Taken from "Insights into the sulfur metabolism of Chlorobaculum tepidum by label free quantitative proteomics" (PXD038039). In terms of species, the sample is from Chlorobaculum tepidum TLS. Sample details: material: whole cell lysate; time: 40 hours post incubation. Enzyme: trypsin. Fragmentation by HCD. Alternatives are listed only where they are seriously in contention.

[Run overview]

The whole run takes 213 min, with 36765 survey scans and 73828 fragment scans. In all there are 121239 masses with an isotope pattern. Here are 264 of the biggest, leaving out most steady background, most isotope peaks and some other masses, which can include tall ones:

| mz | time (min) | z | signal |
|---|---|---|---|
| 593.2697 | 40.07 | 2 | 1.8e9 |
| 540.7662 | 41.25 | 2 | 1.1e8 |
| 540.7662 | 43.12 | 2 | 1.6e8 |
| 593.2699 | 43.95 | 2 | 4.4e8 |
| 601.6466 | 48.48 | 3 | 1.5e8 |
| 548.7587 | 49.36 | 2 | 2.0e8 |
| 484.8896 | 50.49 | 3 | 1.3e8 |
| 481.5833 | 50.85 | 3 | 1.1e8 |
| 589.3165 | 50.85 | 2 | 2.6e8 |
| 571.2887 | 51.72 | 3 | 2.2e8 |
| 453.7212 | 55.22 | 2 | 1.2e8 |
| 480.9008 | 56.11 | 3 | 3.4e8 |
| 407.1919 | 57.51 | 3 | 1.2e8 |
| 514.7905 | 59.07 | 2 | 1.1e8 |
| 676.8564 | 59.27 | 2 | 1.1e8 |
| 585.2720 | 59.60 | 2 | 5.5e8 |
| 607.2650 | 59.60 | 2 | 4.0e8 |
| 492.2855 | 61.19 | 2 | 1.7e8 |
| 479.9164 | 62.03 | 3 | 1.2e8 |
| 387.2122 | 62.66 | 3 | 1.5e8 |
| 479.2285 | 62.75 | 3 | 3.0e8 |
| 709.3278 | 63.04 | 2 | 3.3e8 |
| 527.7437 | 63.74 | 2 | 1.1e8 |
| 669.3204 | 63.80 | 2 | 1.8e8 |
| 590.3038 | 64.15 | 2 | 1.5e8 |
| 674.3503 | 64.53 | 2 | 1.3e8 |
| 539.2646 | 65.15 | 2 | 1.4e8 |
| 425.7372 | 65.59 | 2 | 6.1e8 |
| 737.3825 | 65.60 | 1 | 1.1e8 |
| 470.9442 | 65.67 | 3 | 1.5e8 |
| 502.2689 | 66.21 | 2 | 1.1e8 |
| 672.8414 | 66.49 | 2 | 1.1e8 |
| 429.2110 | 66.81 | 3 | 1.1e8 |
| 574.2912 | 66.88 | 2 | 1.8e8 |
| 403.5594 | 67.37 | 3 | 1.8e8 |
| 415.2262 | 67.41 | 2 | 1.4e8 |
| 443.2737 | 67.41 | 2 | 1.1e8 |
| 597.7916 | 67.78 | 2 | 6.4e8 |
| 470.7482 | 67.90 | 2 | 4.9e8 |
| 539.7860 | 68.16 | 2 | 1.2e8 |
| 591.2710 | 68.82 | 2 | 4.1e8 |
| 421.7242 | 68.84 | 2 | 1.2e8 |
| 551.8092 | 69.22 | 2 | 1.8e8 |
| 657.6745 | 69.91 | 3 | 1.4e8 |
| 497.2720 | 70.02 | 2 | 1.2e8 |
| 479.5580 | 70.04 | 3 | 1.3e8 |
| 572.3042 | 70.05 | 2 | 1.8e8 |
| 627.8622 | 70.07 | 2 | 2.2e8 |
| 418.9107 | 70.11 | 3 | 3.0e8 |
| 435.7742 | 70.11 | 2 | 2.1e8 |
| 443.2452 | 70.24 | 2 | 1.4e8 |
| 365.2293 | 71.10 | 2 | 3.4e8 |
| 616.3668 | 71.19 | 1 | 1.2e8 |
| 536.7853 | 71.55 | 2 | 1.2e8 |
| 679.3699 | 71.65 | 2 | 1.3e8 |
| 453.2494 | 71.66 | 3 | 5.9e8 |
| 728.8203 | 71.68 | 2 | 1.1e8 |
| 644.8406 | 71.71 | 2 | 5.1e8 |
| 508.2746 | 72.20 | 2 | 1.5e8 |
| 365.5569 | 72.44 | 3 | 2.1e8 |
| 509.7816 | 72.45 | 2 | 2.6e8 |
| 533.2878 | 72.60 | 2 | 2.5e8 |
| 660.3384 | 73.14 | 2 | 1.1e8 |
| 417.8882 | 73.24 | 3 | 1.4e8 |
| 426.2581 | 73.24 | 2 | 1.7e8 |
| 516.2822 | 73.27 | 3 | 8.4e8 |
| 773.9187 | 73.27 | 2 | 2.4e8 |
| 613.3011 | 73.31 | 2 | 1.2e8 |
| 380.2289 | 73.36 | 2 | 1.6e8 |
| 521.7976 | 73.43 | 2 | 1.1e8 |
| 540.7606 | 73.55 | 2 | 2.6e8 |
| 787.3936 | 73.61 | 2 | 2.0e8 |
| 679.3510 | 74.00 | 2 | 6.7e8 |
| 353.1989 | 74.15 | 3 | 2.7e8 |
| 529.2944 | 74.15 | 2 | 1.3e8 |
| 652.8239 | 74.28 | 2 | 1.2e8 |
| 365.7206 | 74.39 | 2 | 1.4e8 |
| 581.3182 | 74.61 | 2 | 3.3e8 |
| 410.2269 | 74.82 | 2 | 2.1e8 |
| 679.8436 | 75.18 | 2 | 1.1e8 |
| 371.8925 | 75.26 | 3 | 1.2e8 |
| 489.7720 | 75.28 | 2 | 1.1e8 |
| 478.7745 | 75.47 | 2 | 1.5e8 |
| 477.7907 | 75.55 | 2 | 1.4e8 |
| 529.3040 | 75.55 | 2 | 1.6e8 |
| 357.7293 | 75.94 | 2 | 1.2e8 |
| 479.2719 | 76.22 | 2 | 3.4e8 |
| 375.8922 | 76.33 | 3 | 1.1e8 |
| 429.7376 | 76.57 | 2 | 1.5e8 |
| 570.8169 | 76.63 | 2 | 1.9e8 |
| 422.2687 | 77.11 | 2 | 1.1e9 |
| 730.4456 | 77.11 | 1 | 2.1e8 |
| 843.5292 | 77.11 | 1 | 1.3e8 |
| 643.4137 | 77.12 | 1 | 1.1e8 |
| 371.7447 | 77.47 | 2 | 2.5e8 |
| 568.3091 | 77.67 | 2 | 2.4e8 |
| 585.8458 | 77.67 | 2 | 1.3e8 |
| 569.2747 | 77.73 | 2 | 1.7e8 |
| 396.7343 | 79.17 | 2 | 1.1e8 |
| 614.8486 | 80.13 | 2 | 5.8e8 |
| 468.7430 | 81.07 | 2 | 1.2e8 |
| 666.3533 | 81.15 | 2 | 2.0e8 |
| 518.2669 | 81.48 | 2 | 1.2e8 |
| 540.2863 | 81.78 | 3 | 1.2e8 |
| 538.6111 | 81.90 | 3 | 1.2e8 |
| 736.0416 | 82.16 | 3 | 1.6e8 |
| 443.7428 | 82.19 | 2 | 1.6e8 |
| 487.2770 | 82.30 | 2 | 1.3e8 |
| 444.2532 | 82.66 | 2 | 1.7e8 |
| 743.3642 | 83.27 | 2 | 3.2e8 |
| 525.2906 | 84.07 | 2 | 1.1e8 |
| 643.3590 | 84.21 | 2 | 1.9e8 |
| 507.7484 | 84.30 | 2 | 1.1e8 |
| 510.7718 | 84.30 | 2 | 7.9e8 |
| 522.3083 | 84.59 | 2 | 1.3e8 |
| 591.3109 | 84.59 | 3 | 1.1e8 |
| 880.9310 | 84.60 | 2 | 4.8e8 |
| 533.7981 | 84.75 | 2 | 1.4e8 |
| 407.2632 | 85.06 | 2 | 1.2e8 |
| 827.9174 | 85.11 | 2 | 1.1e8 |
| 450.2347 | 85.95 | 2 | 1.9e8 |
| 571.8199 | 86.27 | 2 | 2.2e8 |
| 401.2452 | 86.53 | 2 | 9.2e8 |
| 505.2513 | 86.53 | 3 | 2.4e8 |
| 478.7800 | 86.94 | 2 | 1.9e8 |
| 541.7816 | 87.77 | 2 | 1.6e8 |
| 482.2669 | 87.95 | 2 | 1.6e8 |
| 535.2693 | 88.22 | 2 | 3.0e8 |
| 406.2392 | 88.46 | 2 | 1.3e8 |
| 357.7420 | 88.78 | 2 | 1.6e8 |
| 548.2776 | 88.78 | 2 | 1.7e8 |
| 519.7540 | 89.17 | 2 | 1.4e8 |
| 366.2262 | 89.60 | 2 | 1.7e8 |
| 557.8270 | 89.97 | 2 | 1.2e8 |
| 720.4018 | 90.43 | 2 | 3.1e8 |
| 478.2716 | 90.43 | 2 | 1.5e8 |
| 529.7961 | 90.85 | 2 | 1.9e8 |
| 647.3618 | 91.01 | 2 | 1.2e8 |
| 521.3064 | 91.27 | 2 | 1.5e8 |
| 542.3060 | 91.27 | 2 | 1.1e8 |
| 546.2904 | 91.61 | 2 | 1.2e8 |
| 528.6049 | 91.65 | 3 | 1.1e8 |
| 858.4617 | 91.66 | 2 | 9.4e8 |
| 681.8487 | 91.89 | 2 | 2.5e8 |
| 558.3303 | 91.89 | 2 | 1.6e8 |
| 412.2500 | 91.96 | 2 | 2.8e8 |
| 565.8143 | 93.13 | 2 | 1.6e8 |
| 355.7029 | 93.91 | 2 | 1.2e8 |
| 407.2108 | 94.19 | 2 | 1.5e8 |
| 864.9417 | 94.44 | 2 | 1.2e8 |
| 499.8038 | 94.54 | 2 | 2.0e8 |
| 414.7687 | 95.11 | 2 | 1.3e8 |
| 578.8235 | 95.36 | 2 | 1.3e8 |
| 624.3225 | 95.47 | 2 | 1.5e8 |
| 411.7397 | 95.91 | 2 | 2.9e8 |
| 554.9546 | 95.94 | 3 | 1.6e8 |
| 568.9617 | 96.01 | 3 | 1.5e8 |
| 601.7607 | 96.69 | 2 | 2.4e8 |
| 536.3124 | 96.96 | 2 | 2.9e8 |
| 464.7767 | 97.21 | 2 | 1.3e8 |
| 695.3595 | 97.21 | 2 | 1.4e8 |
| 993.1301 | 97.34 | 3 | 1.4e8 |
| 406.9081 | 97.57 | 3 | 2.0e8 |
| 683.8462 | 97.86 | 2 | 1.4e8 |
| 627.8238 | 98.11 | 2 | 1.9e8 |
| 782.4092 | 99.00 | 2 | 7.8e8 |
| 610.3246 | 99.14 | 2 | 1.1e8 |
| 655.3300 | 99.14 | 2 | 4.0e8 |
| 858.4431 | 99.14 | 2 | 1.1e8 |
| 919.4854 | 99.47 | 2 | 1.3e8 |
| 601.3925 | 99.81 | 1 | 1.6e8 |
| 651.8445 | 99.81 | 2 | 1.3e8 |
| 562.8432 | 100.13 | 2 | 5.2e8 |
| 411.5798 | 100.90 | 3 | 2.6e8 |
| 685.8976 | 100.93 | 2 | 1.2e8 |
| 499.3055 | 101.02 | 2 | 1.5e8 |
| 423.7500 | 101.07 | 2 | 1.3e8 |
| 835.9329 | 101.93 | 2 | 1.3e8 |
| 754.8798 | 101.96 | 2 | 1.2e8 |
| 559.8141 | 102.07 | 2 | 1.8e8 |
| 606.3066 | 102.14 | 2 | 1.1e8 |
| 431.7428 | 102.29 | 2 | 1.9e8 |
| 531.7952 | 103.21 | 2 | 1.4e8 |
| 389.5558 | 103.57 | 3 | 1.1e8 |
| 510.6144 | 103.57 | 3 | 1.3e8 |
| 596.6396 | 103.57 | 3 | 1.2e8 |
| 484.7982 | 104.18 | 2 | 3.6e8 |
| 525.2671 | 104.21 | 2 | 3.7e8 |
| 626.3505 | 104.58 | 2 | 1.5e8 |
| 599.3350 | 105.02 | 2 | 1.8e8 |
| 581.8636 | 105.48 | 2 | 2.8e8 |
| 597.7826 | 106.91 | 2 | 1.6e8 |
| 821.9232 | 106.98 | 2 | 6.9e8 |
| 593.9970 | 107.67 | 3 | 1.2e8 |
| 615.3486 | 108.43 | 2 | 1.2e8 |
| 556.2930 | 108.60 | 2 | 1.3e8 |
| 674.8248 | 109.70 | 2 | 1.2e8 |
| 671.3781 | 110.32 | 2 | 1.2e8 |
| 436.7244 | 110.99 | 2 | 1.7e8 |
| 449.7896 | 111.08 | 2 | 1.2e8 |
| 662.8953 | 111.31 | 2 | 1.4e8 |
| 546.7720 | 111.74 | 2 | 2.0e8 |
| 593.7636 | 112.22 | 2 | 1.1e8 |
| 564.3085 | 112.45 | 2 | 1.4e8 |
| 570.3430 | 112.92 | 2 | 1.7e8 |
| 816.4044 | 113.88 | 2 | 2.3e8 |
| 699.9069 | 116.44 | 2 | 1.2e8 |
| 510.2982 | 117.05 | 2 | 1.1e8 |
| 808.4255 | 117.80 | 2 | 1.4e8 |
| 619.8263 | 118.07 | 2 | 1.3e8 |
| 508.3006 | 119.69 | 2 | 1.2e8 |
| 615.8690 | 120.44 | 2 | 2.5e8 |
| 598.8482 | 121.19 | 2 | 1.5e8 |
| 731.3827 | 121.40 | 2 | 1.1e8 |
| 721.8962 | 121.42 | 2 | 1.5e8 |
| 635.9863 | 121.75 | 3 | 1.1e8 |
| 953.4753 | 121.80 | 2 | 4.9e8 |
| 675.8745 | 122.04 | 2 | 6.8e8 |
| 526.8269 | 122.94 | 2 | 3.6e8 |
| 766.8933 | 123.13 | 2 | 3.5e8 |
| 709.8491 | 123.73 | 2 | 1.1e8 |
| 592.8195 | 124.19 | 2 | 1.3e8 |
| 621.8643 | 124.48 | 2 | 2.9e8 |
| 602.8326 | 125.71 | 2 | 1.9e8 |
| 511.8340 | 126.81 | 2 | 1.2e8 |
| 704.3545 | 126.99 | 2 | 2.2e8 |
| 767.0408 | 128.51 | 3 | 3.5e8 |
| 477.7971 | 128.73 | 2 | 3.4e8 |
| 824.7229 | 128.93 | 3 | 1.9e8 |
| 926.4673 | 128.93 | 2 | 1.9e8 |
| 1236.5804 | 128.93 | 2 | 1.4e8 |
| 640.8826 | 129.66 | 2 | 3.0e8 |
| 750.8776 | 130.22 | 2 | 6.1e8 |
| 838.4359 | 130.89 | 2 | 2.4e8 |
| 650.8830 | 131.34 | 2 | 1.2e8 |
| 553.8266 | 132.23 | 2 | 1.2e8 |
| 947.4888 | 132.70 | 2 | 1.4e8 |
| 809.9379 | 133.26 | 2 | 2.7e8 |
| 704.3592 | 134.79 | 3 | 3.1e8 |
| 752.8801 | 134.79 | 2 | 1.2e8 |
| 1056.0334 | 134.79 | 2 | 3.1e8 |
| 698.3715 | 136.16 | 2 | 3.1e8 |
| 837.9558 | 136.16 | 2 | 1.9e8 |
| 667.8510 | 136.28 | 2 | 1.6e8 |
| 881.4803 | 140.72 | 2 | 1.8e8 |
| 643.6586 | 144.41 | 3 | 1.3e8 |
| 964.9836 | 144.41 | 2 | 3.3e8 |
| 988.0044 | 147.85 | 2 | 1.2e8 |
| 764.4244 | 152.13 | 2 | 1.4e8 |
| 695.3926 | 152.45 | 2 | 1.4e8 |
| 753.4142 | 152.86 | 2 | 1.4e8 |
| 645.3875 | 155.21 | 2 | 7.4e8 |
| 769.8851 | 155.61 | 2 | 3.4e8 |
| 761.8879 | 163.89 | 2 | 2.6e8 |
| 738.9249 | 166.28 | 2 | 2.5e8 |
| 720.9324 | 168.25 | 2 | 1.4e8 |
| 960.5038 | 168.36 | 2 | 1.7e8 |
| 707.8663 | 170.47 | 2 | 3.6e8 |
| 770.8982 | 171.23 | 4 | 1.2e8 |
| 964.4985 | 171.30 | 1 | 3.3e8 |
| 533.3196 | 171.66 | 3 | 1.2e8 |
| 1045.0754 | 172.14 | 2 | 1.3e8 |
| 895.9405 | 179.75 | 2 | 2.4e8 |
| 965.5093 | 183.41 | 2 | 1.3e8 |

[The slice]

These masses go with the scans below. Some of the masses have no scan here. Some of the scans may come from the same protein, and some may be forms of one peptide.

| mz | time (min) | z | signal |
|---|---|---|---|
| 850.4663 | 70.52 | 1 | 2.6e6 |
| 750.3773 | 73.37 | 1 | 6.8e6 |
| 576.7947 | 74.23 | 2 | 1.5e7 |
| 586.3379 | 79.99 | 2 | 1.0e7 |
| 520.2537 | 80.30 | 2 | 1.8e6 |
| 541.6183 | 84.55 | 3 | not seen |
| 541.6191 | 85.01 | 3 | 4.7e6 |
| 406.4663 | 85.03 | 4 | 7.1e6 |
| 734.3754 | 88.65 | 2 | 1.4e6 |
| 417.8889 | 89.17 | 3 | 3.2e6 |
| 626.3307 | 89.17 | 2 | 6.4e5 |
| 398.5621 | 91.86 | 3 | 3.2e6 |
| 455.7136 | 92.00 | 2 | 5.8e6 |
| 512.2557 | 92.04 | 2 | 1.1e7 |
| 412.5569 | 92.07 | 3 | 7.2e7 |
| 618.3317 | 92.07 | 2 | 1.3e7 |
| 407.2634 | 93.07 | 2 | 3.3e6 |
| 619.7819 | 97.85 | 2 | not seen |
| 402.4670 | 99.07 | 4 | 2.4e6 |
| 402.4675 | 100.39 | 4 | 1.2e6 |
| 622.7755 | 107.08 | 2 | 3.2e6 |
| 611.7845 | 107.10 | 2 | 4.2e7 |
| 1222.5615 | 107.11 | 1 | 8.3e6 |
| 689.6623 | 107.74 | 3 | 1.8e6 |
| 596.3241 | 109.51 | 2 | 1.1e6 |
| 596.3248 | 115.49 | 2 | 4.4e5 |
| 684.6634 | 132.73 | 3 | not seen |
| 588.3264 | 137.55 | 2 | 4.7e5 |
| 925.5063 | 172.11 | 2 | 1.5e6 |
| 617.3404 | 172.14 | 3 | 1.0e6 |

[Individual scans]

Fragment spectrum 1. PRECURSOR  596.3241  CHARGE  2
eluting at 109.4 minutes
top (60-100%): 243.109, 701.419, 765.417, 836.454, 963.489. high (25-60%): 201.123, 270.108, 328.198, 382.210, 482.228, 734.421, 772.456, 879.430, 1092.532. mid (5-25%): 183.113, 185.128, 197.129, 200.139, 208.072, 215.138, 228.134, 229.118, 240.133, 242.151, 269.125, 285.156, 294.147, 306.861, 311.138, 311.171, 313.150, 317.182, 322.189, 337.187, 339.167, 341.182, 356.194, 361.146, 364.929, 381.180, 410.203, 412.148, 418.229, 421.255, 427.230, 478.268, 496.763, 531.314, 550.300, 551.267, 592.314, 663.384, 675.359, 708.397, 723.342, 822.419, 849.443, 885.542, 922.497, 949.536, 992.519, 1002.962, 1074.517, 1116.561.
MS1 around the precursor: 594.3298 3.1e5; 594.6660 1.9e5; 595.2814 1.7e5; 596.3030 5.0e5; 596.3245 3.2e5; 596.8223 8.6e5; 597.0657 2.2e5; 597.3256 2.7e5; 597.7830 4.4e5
Assignments:
ion	m/z
y2	294.147
y3	381.180
y4	482.228
y6	708.397
y7	765.417
y8	836.454
y9	949.536
b3	243.109
b4	356.194
b5	427.230
y3-CH4SO	317.182
y4-CH4SO	418.229
y5-CH4SO	531.314
y7-CH4SO	701.419
y8-CH4SO	772.456
y9-CH4SO	885.542
b4-NH3	339.167
b5-NH3	410.203
a4	328.198
int. LAG	242.151
int. GNL	285.156
Candidate peptides:
1. AGNLAGLLTSM[+15.9949]K: 99%
Probable co-eluting peptide: VEGGDALEVFR (2+), giving b2 229.118, y2 322.189, y3 421.255, y4 550.300, y5 663.384, y6 734.421, y7 849.443, y9 963.489, y10 1092.532

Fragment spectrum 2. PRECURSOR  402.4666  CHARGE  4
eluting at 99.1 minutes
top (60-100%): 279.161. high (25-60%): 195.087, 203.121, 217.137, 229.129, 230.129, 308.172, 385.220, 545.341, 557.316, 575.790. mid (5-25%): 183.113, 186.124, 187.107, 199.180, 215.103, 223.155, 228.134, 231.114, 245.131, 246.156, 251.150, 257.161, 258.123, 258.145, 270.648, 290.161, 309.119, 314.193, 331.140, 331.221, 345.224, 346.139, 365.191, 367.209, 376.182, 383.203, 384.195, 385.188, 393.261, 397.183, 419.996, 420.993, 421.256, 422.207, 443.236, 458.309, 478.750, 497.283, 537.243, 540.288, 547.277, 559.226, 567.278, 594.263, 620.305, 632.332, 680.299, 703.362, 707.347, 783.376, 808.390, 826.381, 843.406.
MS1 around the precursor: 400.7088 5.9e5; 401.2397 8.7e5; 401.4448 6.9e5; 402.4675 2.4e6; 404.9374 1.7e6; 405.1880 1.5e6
Assignments:
ion	m/z
y2	331.221
y4	557.316
y4++	279.161
y7	843.406
y7++	422.207
y8++	478.750
y9++	547.277
y9+++	365.191
y10++	575.790
y10+++	384.195
y11++	632.332
b2	231.114
y2-NH3	314.193
y3-NH3	443.236
y4-NH3	540.288
y4-NH3++	270.648
y7-NH3	826.381
y10-NH3++	567.278
a2	203.121
int. IGH	308.172
int. PER	383.203
int. LIGH	421.256
Candidate peptides:
1. VMLIGHLGNDPERR: 99%

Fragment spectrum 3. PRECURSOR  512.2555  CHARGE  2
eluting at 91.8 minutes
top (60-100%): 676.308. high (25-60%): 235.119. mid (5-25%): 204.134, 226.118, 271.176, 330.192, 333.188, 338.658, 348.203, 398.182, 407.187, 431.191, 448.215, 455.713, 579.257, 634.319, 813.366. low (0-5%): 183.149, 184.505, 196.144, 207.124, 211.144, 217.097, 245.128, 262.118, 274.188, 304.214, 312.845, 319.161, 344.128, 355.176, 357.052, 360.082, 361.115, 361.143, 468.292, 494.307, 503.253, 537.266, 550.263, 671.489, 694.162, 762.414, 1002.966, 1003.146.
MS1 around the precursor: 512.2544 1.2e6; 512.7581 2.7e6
Assignments:
ion	m/z
y3	333.188
y4	448.215
y5	579.257
y6	676.308
y6++	338.658
y7	813.366
y7++	407.187
y8++	455.713
b2	211.144
b3	348.203
y4-NH3	431.191
y7-H2O++	398.182
b3-H2O	330.192
a2	183.149
precursor-H2O++	503.253
int. PH-CO	207.124
int. PH	235.119
int. PMD	344.128
Candidate peptides:
1. IPHPMDTGR: 99%

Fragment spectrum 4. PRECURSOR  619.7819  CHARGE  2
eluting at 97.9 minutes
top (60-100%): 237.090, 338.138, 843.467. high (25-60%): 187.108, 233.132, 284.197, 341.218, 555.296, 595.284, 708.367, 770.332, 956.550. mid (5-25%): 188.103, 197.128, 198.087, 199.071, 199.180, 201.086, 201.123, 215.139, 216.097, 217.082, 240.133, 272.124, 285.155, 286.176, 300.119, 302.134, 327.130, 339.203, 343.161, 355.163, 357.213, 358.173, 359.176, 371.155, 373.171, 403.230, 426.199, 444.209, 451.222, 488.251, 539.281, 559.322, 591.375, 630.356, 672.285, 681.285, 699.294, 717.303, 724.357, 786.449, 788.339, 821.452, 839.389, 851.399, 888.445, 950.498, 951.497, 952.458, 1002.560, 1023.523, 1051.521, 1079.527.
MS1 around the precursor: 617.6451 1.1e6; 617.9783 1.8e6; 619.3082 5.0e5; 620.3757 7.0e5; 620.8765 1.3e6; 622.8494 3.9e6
Assignments:
ion	m/z
y2	237.090
y3	338.138
y4	451.222
b3	216.097
b8	717.303
b9	788.339
b3-H2O	198.087
b4-H2O	327.130
b8-H2O	699.294
b9-H2O	770.332
a3	188.103
int. AEA	272.124
int. AIT	286.176
int. ETA	302.134
int. AEAA	343.161
int. AAIT	357.213
int. TAEA	373.171
Candidate peptides:
1. GASETAEAAITAM[+15.9949]: 90%
Probable co-eluting peptide: AVIIGGVAGVNAAK (2+), giving b3 284.197, y4 403.230, y6 559.322, y7 630.356, y9 786.449, y10 843.467, y11 956.550

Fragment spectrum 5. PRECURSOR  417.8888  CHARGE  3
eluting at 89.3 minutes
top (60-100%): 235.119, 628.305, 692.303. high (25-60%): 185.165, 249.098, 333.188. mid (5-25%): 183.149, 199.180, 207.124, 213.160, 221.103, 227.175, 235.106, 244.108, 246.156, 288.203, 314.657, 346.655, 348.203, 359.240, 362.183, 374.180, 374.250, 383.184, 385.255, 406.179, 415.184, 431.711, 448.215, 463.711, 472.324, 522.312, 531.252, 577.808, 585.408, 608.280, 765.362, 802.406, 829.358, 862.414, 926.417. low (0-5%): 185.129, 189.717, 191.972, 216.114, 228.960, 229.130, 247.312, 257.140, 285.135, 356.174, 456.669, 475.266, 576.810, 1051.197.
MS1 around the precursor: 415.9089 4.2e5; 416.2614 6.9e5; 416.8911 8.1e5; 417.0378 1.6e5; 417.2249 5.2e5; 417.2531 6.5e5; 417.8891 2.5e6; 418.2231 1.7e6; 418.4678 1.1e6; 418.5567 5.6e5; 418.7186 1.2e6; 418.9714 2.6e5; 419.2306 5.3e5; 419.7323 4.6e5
Assignments:
ion	m/z
y3	333.188
y4	448.215
y6	692.303
y6++	346.655
y7	829.358
y7++	415.184
y8	926.417
y8++	463.711
b2	213.160
y5-CH4SO	531.252
y6-CH4SO	628.305
y6-CH4SO++	314.657
y7-CH4SO	765.362
y7-CH4SO++	383.184
y7-H2O++	406.179
y8-CH4SO	862.414
y8-CH4SO++	431.711
a2	185.165
int. IPH	348.203
Candidate peptides:
1. VLIPHPM[+15.9949]DTGR: 99%

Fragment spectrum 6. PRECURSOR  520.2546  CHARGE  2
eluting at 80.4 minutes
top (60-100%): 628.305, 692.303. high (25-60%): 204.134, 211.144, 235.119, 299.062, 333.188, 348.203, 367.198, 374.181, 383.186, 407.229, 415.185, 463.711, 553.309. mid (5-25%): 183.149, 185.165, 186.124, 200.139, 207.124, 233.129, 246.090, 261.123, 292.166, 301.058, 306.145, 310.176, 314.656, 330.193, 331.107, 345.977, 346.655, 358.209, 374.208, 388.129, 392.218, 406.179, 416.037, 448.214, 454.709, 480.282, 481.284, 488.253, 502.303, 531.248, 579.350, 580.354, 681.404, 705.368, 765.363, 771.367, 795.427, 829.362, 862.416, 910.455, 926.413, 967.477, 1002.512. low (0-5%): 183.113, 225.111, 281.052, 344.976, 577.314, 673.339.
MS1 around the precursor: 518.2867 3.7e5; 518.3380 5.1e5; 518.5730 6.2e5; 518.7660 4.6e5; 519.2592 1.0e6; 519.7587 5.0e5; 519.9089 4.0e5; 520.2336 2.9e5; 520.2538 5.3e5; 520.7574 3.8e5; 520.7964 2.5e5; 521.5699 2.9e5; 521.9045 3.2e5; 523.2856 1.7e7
Compared with scan 3, the neutral mass is about 16.00 Da heavier. The peaks in common include that scan's b2, b3, y3 and y4. Moved by the same mass, divided by the ion's charge: that scan's y6 to 692.303, y6++ to 346.655, y7 to 829.362, y7++ to 415.185, y8++ to 463.711.
Assignments:
ion	m/z
y3	333.188
y4	448.214
y6	692.303
y6++	346.655
y7	829.362
y7++	415.185
y8	926.413
y8++	463.711
b2	211.144
b3	348.203
y5-CH4SO	531.248
y6-CH4SO	628.305
y6-CH4SO++	314.656
y7-CH4SO	765.363
y7-CH4SO++	383.186
y7-H2O++	406.179
y8-CH4SO	862.416
y8-H2O++	454.709
b3-H2O	330.193
a2	183.149
precursor-CH4SO++	488.253
Candidate peptides:
1. IPHPM[+15.9949]DTGR: 98%

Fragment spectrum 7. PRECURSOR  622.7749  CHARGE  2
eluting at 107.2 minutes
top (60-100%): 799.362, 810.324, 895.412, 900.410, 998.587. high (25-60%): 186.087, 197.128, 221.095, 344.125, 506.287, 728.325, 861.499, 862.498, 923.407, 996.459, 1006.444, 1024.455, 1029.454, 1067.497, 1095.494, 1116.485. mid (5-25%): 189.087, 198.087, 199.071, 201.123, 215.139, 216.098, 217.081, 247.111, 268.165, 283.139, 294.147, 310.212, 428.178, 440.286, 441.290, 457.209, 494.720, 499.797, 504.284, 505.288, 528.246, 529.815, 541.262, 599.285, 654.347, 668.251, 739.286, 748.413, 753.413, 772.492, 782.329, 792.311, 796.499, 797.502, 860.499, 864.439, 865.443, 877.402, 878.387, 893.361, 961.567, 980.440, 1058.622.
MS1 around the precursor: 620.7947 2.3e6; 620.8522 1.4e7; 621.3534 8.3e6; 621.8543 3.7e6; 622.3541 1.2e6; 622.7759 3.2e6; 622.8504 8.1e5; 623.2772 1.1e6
Assignments:
ion	m/z
y2	221.095
y7	728.325
y8	799.362
y9	900.410
y10	1029.454
y11	1116.485
b3	216.098
b7	668.251
b8	739.286
b9	810.324
b10	923.407
b11	1024.455
b12	1095.494
b3-H2O	198.087
b5-H2O	428.178
b9-H2O	792.311
b11-H2O	1006.444
a9	782.329
a10	895.412
a11	996.459
a12	1067.497
Candidate peptides:
1. GASETAEAAITAM plus a sodium ion in place of a proton (+21.982 Da), site not determined: 90%

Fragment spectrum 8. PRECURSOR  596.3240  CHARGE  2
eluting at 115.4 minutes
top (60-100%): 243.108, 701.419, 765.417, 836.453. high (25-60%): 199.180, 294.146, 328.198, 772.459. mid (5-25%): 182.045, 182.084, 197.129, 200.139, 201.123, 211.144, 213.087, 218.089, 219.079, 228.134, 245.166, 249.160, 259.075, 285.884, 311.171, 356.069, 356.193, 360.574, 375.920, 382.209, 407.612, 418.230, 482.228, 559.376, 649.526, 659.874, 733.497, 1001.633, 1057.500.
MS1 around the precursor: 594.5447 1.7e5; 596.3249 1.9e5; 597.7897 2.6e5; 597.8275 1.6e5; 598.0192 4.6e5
The same precursor as scan 1, but 6 min later. Shared peaks include scan 1's b3, b4, y2, y4, y7 and y8.
Assignments:
ion	m/z
y2	294.146
y4	482.228
y7	765.417
y8	836.453
b3	243.108
b4	356.193
y4-CH4SO	418.230
y7-CH4SO	701.419
y8-CH4SO	772.459
a4	328.198
Candidate peptides:
1. AGNLAGLLTSM[+15.9949]K: 90%

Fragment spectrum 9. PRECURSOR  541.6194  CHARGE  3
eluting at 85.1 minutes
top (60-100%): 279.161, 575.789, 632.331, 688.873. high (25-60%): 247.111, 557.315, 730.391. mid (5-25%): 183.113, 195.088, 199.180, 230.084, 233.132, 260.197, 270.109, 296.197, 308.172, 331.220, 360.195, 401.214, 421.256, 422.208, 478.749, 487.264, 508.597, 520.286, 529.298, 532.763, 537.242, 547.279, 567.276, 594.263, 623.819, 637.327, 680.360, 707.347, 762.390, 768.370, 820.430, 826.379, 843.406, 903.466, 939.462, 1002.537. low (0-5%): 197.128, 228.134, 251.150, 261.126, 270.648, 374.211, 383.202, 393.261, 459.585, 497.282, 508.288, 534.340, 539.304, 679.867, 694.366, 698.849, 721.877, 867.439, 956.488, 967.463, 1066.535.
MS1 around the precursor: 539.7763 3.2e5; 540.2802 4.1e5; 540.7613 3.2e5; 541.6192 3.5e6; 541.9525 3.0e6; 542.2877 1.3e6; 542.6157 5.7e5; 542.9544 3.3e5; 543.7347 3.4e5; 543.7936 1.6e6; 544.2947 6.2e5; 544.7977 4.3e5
Against scan 2, the neutral mass is about 16.00 Da heavier. The peaks in common include that scan's y4, y4++, y7, y7++, y8++, y9++, y10++ and y11++. Shifted by that mass: scan 2's b2 to 247.111.
Assignments:
ion	m/z
y2	331.220
y4	557.315
y4++	279.161
y7	843.406
y7++	422.208
y8	956.488
y8++	478.749
y9++	547.279
y10++	575.789
y11++	632.331
y12++	688.873
y12+++	459.585
y13++	762.390
y13+++	508.597
b2	247.111
b3	360.195
b10	1066.535
y4-H2O	539.304
y4-NH3++	270.648
y6-H2O	768.370
y7-NH3	826.379
y8-NH3	939.462
y10-NH3++	567.276
y11-NH3++	623.819
y12-H2O++	679.867
y12-NH3++	680.360
y13-CH4SO++	730.391
b2-CH4SO	183.113
b3-CH4SO	296.197
b10-CH4SO	1002.537
precursor-CH4SO+++	520.286
int. GH	195.088
int. M[+15.9949]L-CO	233.132
int. HL	251.150
int. M[+15.9949]L	261.126
int. IGH	308.172
int. M[+15.9949]LI	374.211
int. PER	383.202
int. LIGH	421.256
Candidate peptides:
1. VM[+15.9949]LIGHLGNDPERR: 99%

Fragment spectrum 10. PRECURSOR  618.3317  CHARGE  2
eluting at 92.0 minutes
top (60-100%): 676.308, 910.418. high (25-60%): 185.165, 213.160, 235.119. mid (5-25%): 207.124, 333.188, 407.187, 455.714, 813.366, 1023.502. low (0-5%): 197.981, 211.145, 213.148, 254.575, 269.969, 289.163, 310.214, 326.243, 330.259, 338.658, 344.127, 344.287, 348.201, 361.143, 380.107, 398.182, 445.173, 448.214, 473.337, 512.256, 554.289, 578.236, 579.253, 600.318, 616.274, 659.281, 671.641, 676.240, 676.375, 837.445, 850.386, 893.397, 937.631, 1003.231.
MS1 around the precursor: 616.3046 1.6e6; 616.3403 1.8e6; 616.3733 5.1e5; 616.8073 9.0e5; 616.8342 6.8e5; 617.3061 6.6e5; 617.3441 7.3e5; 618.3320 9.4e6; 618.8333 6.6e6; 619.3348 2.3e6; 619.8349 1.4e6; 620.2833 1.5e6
Against scan 5, the neutral mass is about 16.00 Da lighter. Shared peaks include that scan's b2, y3 and y4. Moved by the same mass, divided by the ion's charge: scan 5's y6 to 676.308, y6++ to 338.658, y7 to 813.366, y7++ to 407.187, y8 to 910.418.
Assignments:
ion	m/z
y3	333.188
y4	448.214
y5	579.253
y6	676.308
y6++	338.658
y7	813.366
y7++	407.187
y8	910.418
y8++	455.714
y9	1023.502
y9++	512.256
b2	213.160
b3	326.243
y6-NH3	659.281
y7-H2O++	398.182
y8-NH3	893.397
a2	185.165
int. PH-CO	207.124
int. IP	211.145
int. PH	235.119
int. PMD	344.127
int. IPH	348.201
int. PMDT	445.173
int. PHPMD	578.236
Candidate peptides:
1. VLIPHPMDTGR: 99%

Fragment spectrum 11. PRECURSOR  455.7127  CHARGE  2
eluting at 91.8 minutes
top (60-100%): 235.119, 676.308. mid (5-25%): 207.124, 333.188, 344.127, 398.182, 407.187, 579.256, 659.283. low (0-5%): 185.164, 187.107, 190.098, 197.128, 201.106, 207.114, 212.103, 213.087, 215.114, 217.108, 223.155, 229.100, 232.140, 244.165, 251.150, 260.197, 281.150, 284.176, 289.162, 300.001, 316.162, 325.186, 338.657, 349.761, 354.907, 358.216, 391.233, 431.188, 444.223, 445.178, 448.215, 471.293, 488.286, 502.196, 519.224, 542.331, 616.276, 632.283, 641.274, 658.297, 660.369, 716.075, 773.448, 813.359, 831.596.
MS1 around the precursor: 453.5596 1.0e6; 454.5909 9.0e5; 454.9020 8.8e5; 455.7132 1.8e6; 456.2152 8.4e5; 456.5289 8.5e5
Against scan 3, this peptide measures about 113.09 Da lighter. The peaks in common include that scan's y3, y4, y5, y6, y6++, y7 and y7++. Shifted by that mass: that scan's b3 to 235.119 (b2 here).
Assignments:
ion	m/z
y2	232.140
y3	333.188
y4	448.215
y5	579.256
y6	676.308
y6++	338.657
y7	813.359
y7++	407.187
b2	235.119
y2-NH3	215.114
y3-NH3	316.162
y4-NH3	431.188
y6-H2O	658.297
y6-NH3	659.283
y7-H2O++	398.182
b2-H2O	217.108
a2	207.124
int. PM-CO	201.106
int. PM	229.100
int. PMD	344.127
int. PMDT	445.178
int. PMDTG	502.196
Candidate peptides:
1. PHPMDTGR: 99%

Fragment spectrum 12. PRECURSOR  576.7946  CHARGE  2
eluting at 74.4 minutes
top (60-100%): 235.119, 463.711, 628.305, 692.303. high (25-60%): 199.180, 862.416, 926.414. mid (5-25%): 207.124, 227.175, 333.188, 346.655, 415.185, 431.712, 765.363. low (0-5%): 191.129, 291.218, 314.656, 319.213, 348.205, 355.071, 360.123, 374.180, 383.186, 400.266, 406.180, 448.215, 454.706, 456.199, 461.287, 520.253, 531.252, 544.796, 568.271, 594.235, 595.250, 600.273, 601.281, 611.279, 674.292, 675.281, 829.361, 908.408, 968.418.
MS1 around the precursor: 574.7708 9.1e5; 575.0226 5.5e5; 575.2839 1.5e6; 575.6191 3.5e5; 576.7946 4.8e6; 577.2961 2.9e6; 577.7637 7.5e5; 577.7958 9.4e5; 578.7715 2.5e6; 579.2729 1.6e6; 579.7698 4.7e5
Compared with scan 5, this peptide measures about 99.07 Da lighter. Shared peaks include that scan's y3, y4, y6, y6++, y7, y7++, y8 and y8++.
Assignments:
ion	m/z
y3	333.188
y4	448.215
y5	595.250
y6	692.303
y6++	346.655
y7	829.361
y7++	415.185
y8	926.414
y8++	463.711
y9++	520.253
b2	227.175
b4	461.287
y5-CH4SO	531.252
y6-CH4SO	628.305
y6-H2O	674.292
y6-NH3	675.281
y6-CH4SO++	314.656
y7-CH4SO	765.363
y7-CH4SO++	383.186
y7-H2O++	406.180
y8-CH4SO	862.416
y8-H2O	908.408
y8-CH4SO++	431.712
y8-H2O++	454.706
a2	199.180
precursor-CH4SO++	544.796
int. PH-CO	207.124
int. PH	235.119
int. IPH	348.205
int. PM[+15.9949]D	360.123
int. PHPM[+15.9949]D	594.235
Candidate peptides:
1. LIPHPM[+15.9949]DTGR: 99%

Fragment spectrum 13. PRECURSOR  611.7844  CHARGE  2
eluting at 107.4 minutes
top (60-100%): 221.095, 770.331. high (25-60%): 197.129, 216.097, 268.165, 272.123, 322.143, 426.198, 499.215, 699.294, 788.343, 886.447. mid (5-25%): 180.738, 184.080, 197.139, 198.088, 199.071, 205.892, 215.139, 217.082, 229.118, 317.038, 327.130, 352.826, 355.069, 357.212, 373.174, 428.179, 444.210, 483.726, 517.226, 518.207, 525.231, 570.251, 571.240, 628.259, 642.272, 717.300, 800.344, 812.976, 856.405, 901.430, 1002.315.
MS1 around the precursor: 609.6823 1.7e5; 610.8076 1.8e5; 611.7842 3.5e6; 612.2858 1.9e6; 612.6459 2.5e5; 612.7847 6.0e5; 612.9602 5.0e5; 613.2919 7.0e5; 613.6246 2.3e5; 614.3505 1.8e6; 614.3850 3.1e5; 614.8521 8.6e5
Against scan 4, the neutral mass is about 15.99 Da lighter. The peaks in common include that scan's b3, b8 and b9. Moved by the same mass: scan 4's y2 to 221.095, y3 to 322.143.
Assignments:
ion	m/z
y2	221.095
y3	322.143
b3	216.097
b6	517.226
b8	717.300
b9	788.343
b10	901.430
b3-H2O	198.088
b4-H2O	327.130
b5-H2O	428.179
b6-H2O	499.215
b7-H2O	628.259
b8-H2O	699.294
b9-H2O	770.331
int. IT-H2O	197.129
int. SE-H2O	199.071
int. IT	215.139
int. SE	217.082
int. AEA	272.123
int. AAIT	357.212
int. TAEA	373.174
Candidate peptides:
1. GASETAEAAITAM: 99%

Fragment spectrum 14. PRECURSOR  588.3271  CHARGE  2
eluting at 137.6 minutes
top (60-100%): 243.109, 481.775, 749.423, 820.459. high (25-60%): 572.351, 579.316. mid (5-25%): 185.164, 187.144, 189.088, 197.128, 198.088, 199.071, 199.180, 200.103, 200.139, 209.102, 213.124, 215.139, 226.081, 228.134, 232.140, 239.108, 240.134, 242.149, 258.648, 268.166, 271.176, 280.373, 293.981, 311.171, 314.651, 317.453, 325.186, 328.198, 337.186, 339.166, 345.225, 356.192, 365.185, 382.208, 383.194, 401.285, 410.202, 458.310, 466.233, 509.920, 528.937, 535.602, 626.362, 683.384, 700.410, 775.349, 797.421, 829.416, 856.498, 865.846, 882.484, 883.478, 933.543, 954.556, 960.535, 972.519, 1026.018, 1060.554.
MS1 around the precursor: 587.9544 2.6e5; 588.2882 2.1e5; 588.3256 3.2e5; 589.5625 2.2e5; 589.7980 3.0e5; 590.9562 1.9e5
Against scan 8, the neutral mass is about 15.99 Da lighter. The peaks in common include that scan's b3 and b4. Shifted by that mass: that scan's y4 to 466.233, y7 to 749.423, y8 to 820.459.
Assignments:
ion	m/z
y3	365.185
y4	466.233
y5	579.316
y7	749.423
y8	820.459
y9	933.543
b3	243.109
b4	356.192
b3-NH3	226.081
b4-NH3	339.166
b5-NH3	410.202
a4	328.198
int. LAG	242.149
Candidate peptides:
1. AGNLAGLLTSMK: 99%

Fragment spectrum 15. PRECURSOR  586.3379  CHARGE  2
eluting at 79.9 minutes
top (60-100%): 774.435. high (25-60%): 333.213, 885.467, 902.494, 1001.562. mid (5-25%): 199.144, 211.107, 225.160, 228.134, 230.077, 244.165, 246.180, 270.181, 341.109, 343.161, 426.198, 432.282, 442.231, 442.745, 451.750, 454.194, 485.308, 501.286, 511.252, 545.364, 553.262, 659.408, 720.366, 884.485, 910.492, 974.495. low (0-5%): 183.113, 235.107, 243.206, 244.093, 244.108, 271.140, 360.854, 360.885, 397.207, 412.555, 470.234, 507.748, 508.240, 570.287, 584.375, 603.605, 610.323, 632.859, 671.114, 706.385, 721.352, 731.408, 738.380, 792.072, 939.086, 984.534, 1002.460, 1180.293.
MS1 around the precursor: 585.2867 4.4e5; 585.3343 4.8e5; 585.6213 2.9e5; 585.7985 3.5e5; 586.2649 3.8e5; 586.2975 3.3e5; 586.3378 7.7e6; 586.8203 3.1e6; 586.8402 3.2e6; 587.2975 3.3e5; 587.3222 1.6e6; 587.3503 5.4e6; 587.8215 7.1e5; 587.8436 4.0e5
Assignments:
ion	m/z
y2	246.180
y3	333.213
y4	432.282
y5	545.364
y6	659.408
y7	774.435
y8	902.494
y8++	451.750
y9	1001.562
y9++	501.286
b3	270.181
y8-H2O	884.485
y8-NH3	885.467
y8-H2O++	442.745
y9-NH3	984.534
int. VV	199.144
int. VQ	228.134
int. N[+0.9840]N	230.077
int. QN[+0.9840]	244.093
int. VQN[+0.9840]	343.161
int. VVQN[+0.9840]	442.231
Candidate peptides:
1. AVVQN[+0.9840]NIVSVK: 98%

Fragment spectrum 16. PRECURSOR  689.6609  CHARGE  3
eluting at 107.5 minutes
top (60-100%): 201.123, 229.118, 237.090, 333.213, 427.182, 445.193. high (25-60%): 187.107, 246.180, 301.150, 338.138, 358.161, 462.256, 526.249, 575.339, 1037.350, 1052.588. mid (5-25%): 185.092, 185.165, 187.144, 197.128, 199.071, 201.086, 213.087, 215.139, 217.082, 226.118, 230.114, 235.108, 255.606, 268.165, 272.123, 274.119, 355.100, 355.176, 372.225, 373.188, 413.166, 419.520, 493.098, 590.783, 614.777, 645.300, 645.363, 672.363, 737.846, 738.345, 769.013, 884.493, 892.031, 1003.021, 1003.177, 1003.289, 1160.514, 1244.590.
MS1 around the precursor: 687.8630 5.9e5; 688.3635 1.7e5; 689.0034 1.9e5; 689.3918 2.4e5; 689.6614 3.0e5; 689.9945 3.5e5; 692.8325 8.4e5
Assignments:
ion	m/z
y2	237.090
y3	338.138
b2	187.107
b3	373.188
b14++	737.846
b3-H2O	355.176
b14++ iso1	738.345
Candidate peptides:
1. VSWVDNKGASETAEAAITAM[+15.9949]: 90%

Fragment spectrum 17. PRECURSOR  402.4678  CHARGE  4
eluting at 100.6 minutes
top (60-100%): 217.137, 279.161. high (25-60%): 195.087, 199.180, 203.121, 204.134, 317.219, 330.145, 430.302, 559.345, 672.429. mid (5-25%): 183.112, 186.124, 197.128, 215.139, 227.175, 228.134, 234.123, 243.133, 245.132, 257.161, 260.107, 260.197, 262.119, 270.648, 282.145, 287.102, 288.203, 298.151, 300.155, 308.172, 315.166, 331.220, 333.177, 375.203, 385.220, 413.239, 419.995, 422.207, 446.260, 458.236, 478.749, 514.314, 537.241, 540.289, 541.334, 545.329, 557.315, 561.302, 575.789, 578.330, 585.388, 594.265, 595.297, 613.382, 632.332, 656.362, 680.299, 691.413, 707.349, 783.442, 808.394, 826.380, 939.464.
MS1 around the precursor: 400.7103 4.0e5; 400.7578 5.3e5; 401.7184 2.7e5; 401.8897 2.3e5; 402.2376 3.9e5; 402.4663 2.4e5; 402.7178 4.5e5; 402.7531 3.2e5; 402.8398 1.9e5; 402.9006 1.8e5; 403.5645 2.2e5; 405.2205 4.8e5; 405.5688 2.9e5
The same precursor as scan 2, but 2 min later. The peaks in common include that scan's y2, y4, y4++, y7++, y8++, y10++ and y11++.
Assignments:
ion	m/z
y2	331.220
y4	557.315
y4++	279.161
y7++	422.207
y8++	478.749
y10++	575.789
y11++	632.332
y4-NH3	540.289
y4-NH3++	270.648
y7-NH3	826.380
y8-NH3	939.464
a2	203.121
int. IGH	308.172
Candidate peptides:
1. VMLIGHLGNDPERR: 99%
Probable co-eluting peptide: MLEIGIK (2+), giving b2 245.132, y2 260.197, y3 317.219, y4 430.302, y5 559.345, y6 672.429

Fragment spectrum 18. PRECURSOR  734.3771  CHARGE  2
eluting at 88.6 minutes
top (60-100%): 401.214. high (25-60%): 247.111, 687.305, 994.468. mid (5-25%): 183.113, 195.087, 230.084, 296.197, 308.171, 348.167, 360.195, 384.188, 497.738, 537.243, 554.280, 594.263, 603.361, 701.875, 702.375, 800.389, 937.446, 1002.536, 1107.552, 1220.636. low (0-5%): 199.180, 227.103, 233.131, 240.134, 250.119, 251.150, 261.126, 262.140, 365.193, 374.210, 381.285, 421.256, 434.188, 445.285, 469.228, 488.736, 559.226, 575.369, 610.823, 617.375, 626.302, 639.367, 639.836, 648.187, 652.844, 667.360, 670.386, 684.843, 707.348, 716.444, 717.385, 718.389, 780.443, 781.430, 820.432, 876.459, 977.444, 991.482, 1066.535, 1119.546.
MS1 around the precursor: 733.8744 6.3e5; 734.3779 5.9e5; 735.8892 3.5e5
Assignments:
ion	m/z
y3	401.214
y6	687.305
y7	800.389
y8	937.446
y8++	469.228
y9	994.468
y9++	497.738
y10	1107.552
y10++	554.280
y11	1220.636
y11++	610.823
b2	247.111
b3	360.195
b6	667.360
b7	780.443
b10	1066.535
y3-NH3	384.188
y9-NH3	977.444
y9-H2O++	488.736
b2-CH4SO	183.113
b3-CH4SO	296.197
b6-CH4SO	603.361
b7-CH4SO	716.444
b10-CH4SO	1002.536
a6	639.367
precursor-CH4SO++	701.875
int. GH	195.087
int. PE	227.103
int. M[+15.9949]L-CO	233.131
int. HL	251.150
int. M[+15.9949]L	261.126
int. IGH	308.171
int. GHLG	365.193
int. M[+15.9949]LI	374.210
int. LIGH	421.256
precursor-CH4SO++ iso1	702.375
Candidate peptides:
1. VM[+15.9949]LIGHLGNDPER isolated at M+1: 99%

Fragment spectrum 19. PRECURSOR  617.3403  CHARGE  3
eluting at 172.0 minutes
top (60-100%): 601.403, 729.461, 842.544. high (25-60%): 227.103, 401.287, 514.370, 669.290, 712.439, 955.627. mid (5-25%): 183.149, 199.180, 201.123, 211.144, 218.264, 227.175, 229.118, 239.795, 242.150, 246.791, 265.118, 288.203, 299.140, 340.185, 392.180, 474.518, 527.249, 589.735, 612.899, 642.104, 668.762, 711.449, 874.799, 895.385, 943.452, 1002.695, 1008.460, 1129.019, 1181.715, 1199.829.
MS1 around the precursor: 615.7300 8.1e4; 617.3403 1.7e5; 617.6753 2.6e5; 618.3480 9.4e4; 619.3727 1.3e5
Assignments:
ion	m/z
y2	288.203
y3	401.287
y4	514.370
y5	601.403
y6	729.461
y7	842.544
y8	955.627
y10	1181.715
b2	229.118
b3	392.180
b5	669.290
b7	895.385
b8	1008.460
y6-H2O	711.449
y6-NH3	712.439
a2	201.123
int. LL-CO	199.180
int. PE	227.103
int. LL	227.175
int. LQ	242.150
int. PEL	340.185
Candidate peptides:
1. LDYYNPELLQSIIIR: 99%

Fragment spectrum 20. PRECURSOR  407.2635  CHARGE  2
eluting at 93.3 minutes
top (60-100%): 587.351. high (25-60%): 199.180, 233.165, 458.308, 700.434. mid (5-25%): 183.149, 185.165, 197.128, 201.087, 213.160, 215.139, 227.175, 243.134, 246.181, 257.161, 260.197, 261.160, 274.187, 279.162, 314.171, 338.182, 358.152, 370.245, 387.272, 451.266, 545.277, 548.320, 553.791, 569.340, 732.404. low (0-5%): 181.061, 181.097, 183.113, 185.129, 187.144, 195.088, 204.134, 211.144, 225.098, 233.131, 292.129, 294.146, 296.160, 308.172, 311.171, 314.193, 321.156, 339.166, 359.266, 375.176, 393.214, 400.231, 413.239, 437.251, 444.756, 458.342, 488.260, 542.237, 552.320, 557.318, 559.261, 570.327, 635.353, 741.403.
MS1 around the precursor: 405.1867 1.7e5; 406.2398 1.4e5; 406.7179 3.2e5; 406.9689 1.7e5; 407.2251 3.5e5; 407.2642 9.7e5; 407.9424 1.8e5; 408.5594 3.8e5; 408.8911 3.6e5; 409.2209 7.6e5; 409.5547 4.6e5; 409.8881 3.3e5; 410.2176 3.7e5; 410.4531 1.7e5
Assignments:
ion	m/z
y2	274.187
y3	387.272
y4	458.308
y5	587.351
y6	700.434
b2	227.175
y2-NH3	257.161
y3-NH3	370.245
y5-H2O	569.340
y5-NH3	570.327
a2	199.180
int. AI	185.129
int. IV-CO	185.165
int. EA	201.087
int. IV	213.160
int. LE-CO	215.139
int. LE	243.134
int. LEA-H2O	296.160
int. LEA	314.171
int. EAIV	413.239
Candidate peptides:
1. ILEAIVR: 99%

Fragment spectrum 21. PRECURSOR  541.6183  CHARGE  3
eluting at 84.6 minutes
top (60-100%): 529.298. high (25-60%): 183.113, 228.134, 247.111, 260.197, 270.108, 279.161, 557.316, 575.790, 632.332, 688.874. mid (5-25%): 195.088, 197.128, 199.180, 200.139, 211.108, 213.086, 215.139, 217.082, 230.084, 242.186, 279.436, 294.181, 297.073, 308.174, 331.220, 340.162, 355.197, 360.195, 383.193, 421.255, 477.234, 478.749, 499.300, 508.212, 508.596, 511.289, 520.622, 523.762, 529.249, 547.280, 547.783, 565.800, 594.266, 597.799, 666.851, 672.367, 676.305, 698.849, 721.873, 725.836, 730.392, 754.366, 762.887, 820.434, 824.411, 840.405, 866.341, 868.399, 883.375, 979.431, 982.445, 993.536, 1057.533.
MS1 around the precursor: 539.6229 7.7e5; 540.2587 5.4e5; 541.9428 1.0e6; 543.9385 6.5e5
Same precursor as scan 9. Shared peaks include that scan's y4, y4++, y8++, y9++, y10++, y11++, y12++ and y13+++.
Assignments:
ion	m/z
y2	331.220
y4	557.316
y4++	279.161
y8++	478.749
y9++	547.280
y10++	575.790
y11++	632.332
y12++	688.874
y13+++	508.596
b2	247.111
b3	360.195
b2-CH4SO	183.113
int. IGH	308.174
int. LIGH	421.255
y9++ iso1	547.783
Candidate peptides:
1. VM[+15.9949]LIGHLGNDPERR: 99%
Probable co-eluting peptide: VQTTHGPM[+15.9949]NIPGDLK (3+), giving b2 228.134, y2 260.197, y5 529.298, b8 868.399, b9 982.445, y10 1057.533

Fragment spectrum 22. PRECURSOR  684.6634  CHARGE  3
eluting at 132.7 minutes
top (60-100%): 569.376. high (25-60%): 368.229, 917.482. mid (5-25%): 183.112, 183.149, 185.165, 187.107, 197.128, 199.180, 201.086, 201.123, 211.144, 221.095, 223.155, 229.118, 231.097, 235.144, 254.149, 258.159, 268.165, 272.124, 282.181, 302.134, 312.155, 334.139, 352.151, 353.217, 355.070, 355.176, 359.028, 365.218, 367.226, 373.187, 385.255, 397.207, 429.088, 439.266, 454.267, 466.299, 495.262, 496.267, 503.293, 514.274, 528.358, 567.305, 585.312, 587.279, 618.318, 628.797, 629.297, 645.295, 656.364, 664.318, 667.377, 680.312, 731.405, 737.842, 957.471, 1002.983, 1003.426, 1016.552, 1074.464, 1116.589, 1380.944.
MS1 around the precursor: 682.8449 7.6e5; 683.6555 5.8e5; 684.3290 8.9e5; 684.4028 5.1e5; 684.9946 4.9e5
Assignments:
ion	m/z
y2	221.095
b2	187.107
b3	373.187
b5	587.279
b9	957.471
b14++	737.842
b3-H2O	355.176
b12-H2O++	628.797
b13-H2O++	664.318
b12-H2O++ iso1	629.297
Candidate peptides:
1. VSWVDNKGASETAEAAITAM isolated at M+1: 90%

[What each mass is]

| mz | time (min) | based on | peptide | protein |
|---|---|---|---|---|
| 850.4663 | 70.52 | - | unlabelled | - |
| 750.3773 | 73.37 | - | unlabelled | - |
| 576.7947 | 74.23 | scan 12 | LIPHPM[+15.9949]DTGR | soxZ |
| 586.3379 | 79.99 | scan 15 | AVVQN[+0.9840]NIVSVK | soxZ |
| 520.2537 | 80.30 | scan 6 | IPHPM[+15.9949]DTGR | soxZ |
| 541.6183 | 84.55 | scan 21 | VM[+15.9949]LIGHLGNDPERR | ssb1 |
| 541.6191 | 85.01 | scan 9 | VM[+15.9949]LIGHLGNDPERR | ssb1 |
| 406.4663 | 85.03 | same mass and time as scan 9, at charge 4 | VM[+15.9949]LIGHLGNDPERR | ssb1 |
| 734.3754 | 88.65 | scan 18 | VM[+15.9949]LIGHLGNDPER isolated at M+1 | ssb1 |
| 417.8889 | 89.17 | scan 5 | VLIPHPM[+15.9949]DTGR | soxZ |
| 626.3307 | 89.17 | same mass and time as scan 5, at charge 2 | VLIPHPM[+15.9949]DTGR | soxZ |
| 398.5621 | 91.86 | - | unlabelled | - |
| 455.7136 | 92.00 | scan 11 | PHPMDTGR | soxZ |
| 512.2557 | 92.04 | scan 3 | IPHPMDTGR | soxZ |
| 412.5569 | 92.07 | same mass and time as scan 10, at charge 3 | VLIPHPMDTGR | soxZ |
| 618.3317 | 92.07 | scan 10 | VLIPHPMDTGR | soxZ |
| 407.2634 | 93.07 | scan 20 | ILEAIVR | ruvB |
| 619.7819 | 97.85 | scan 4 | GASETAEAAITAM[+15.9949] | soxZ |
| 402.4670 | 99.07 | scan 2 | VMLIGHLGNDPERR | ssb1 |
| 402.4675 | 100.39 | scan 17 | VMLIGHLGNDPERR | ssb1 |
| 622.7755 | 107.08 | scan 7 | GASETAEAAITAM plus a sodium ion in place of a proton (+21.982 Da), site not determined | soxZ |
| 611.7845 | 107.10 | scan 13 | GASETAEAAITAM | soxZ |
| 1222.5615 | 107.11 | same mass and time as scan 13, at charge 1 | GASETAEAAITAM | soxZ |
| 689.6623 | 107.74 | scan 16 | VSWVDNKGASETAEAAITAM[+15.9949] | soxZ |
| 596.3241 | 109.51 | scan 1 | AGNLAGLLTSM[+15.9949]K | ruvB |
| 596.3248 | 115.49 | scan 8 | AGNLAGLLTSM[+15.9949]K | ruvB |
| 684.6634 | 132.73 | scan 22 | VSWVDNKGASETAEAAITAM isolated at M+1 | soxZ |
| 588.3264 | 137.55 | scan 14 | AGNLAGLLTSMK | ruvB |
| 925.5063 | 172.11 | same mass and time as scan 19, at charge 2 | LDYYNPELLQSIIIR | ruvB |
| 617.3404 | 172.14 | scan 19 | LDYYNPELLQSIIIR | ruvB |

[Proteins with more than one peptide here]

- Scans 1, 8, 14, 19 and 20: 3 peptides of Holliday junction branch migration complex subunit RuvB (ruvB, Q8KC00). These scans cover residues 92-103, 179-193 and 266-272 of its 344 residues.
- Scans 2, 9, 17, 18 and 21: 2 peptides of Single-stranded DNA-binding protein 1 (ssb1, Q8KB47). These scans cover residues 8-21 of its 162 residues.
- Scans 3, 4, 5, 6, 7, 10, 11, 12, 13, 15, 16 and 22: 7 peptides of Sulfur oxidation protein SoxZ (soxZ, Q8KDM8). These scans cover residues 5-26 and 82-101 of its 101 residues.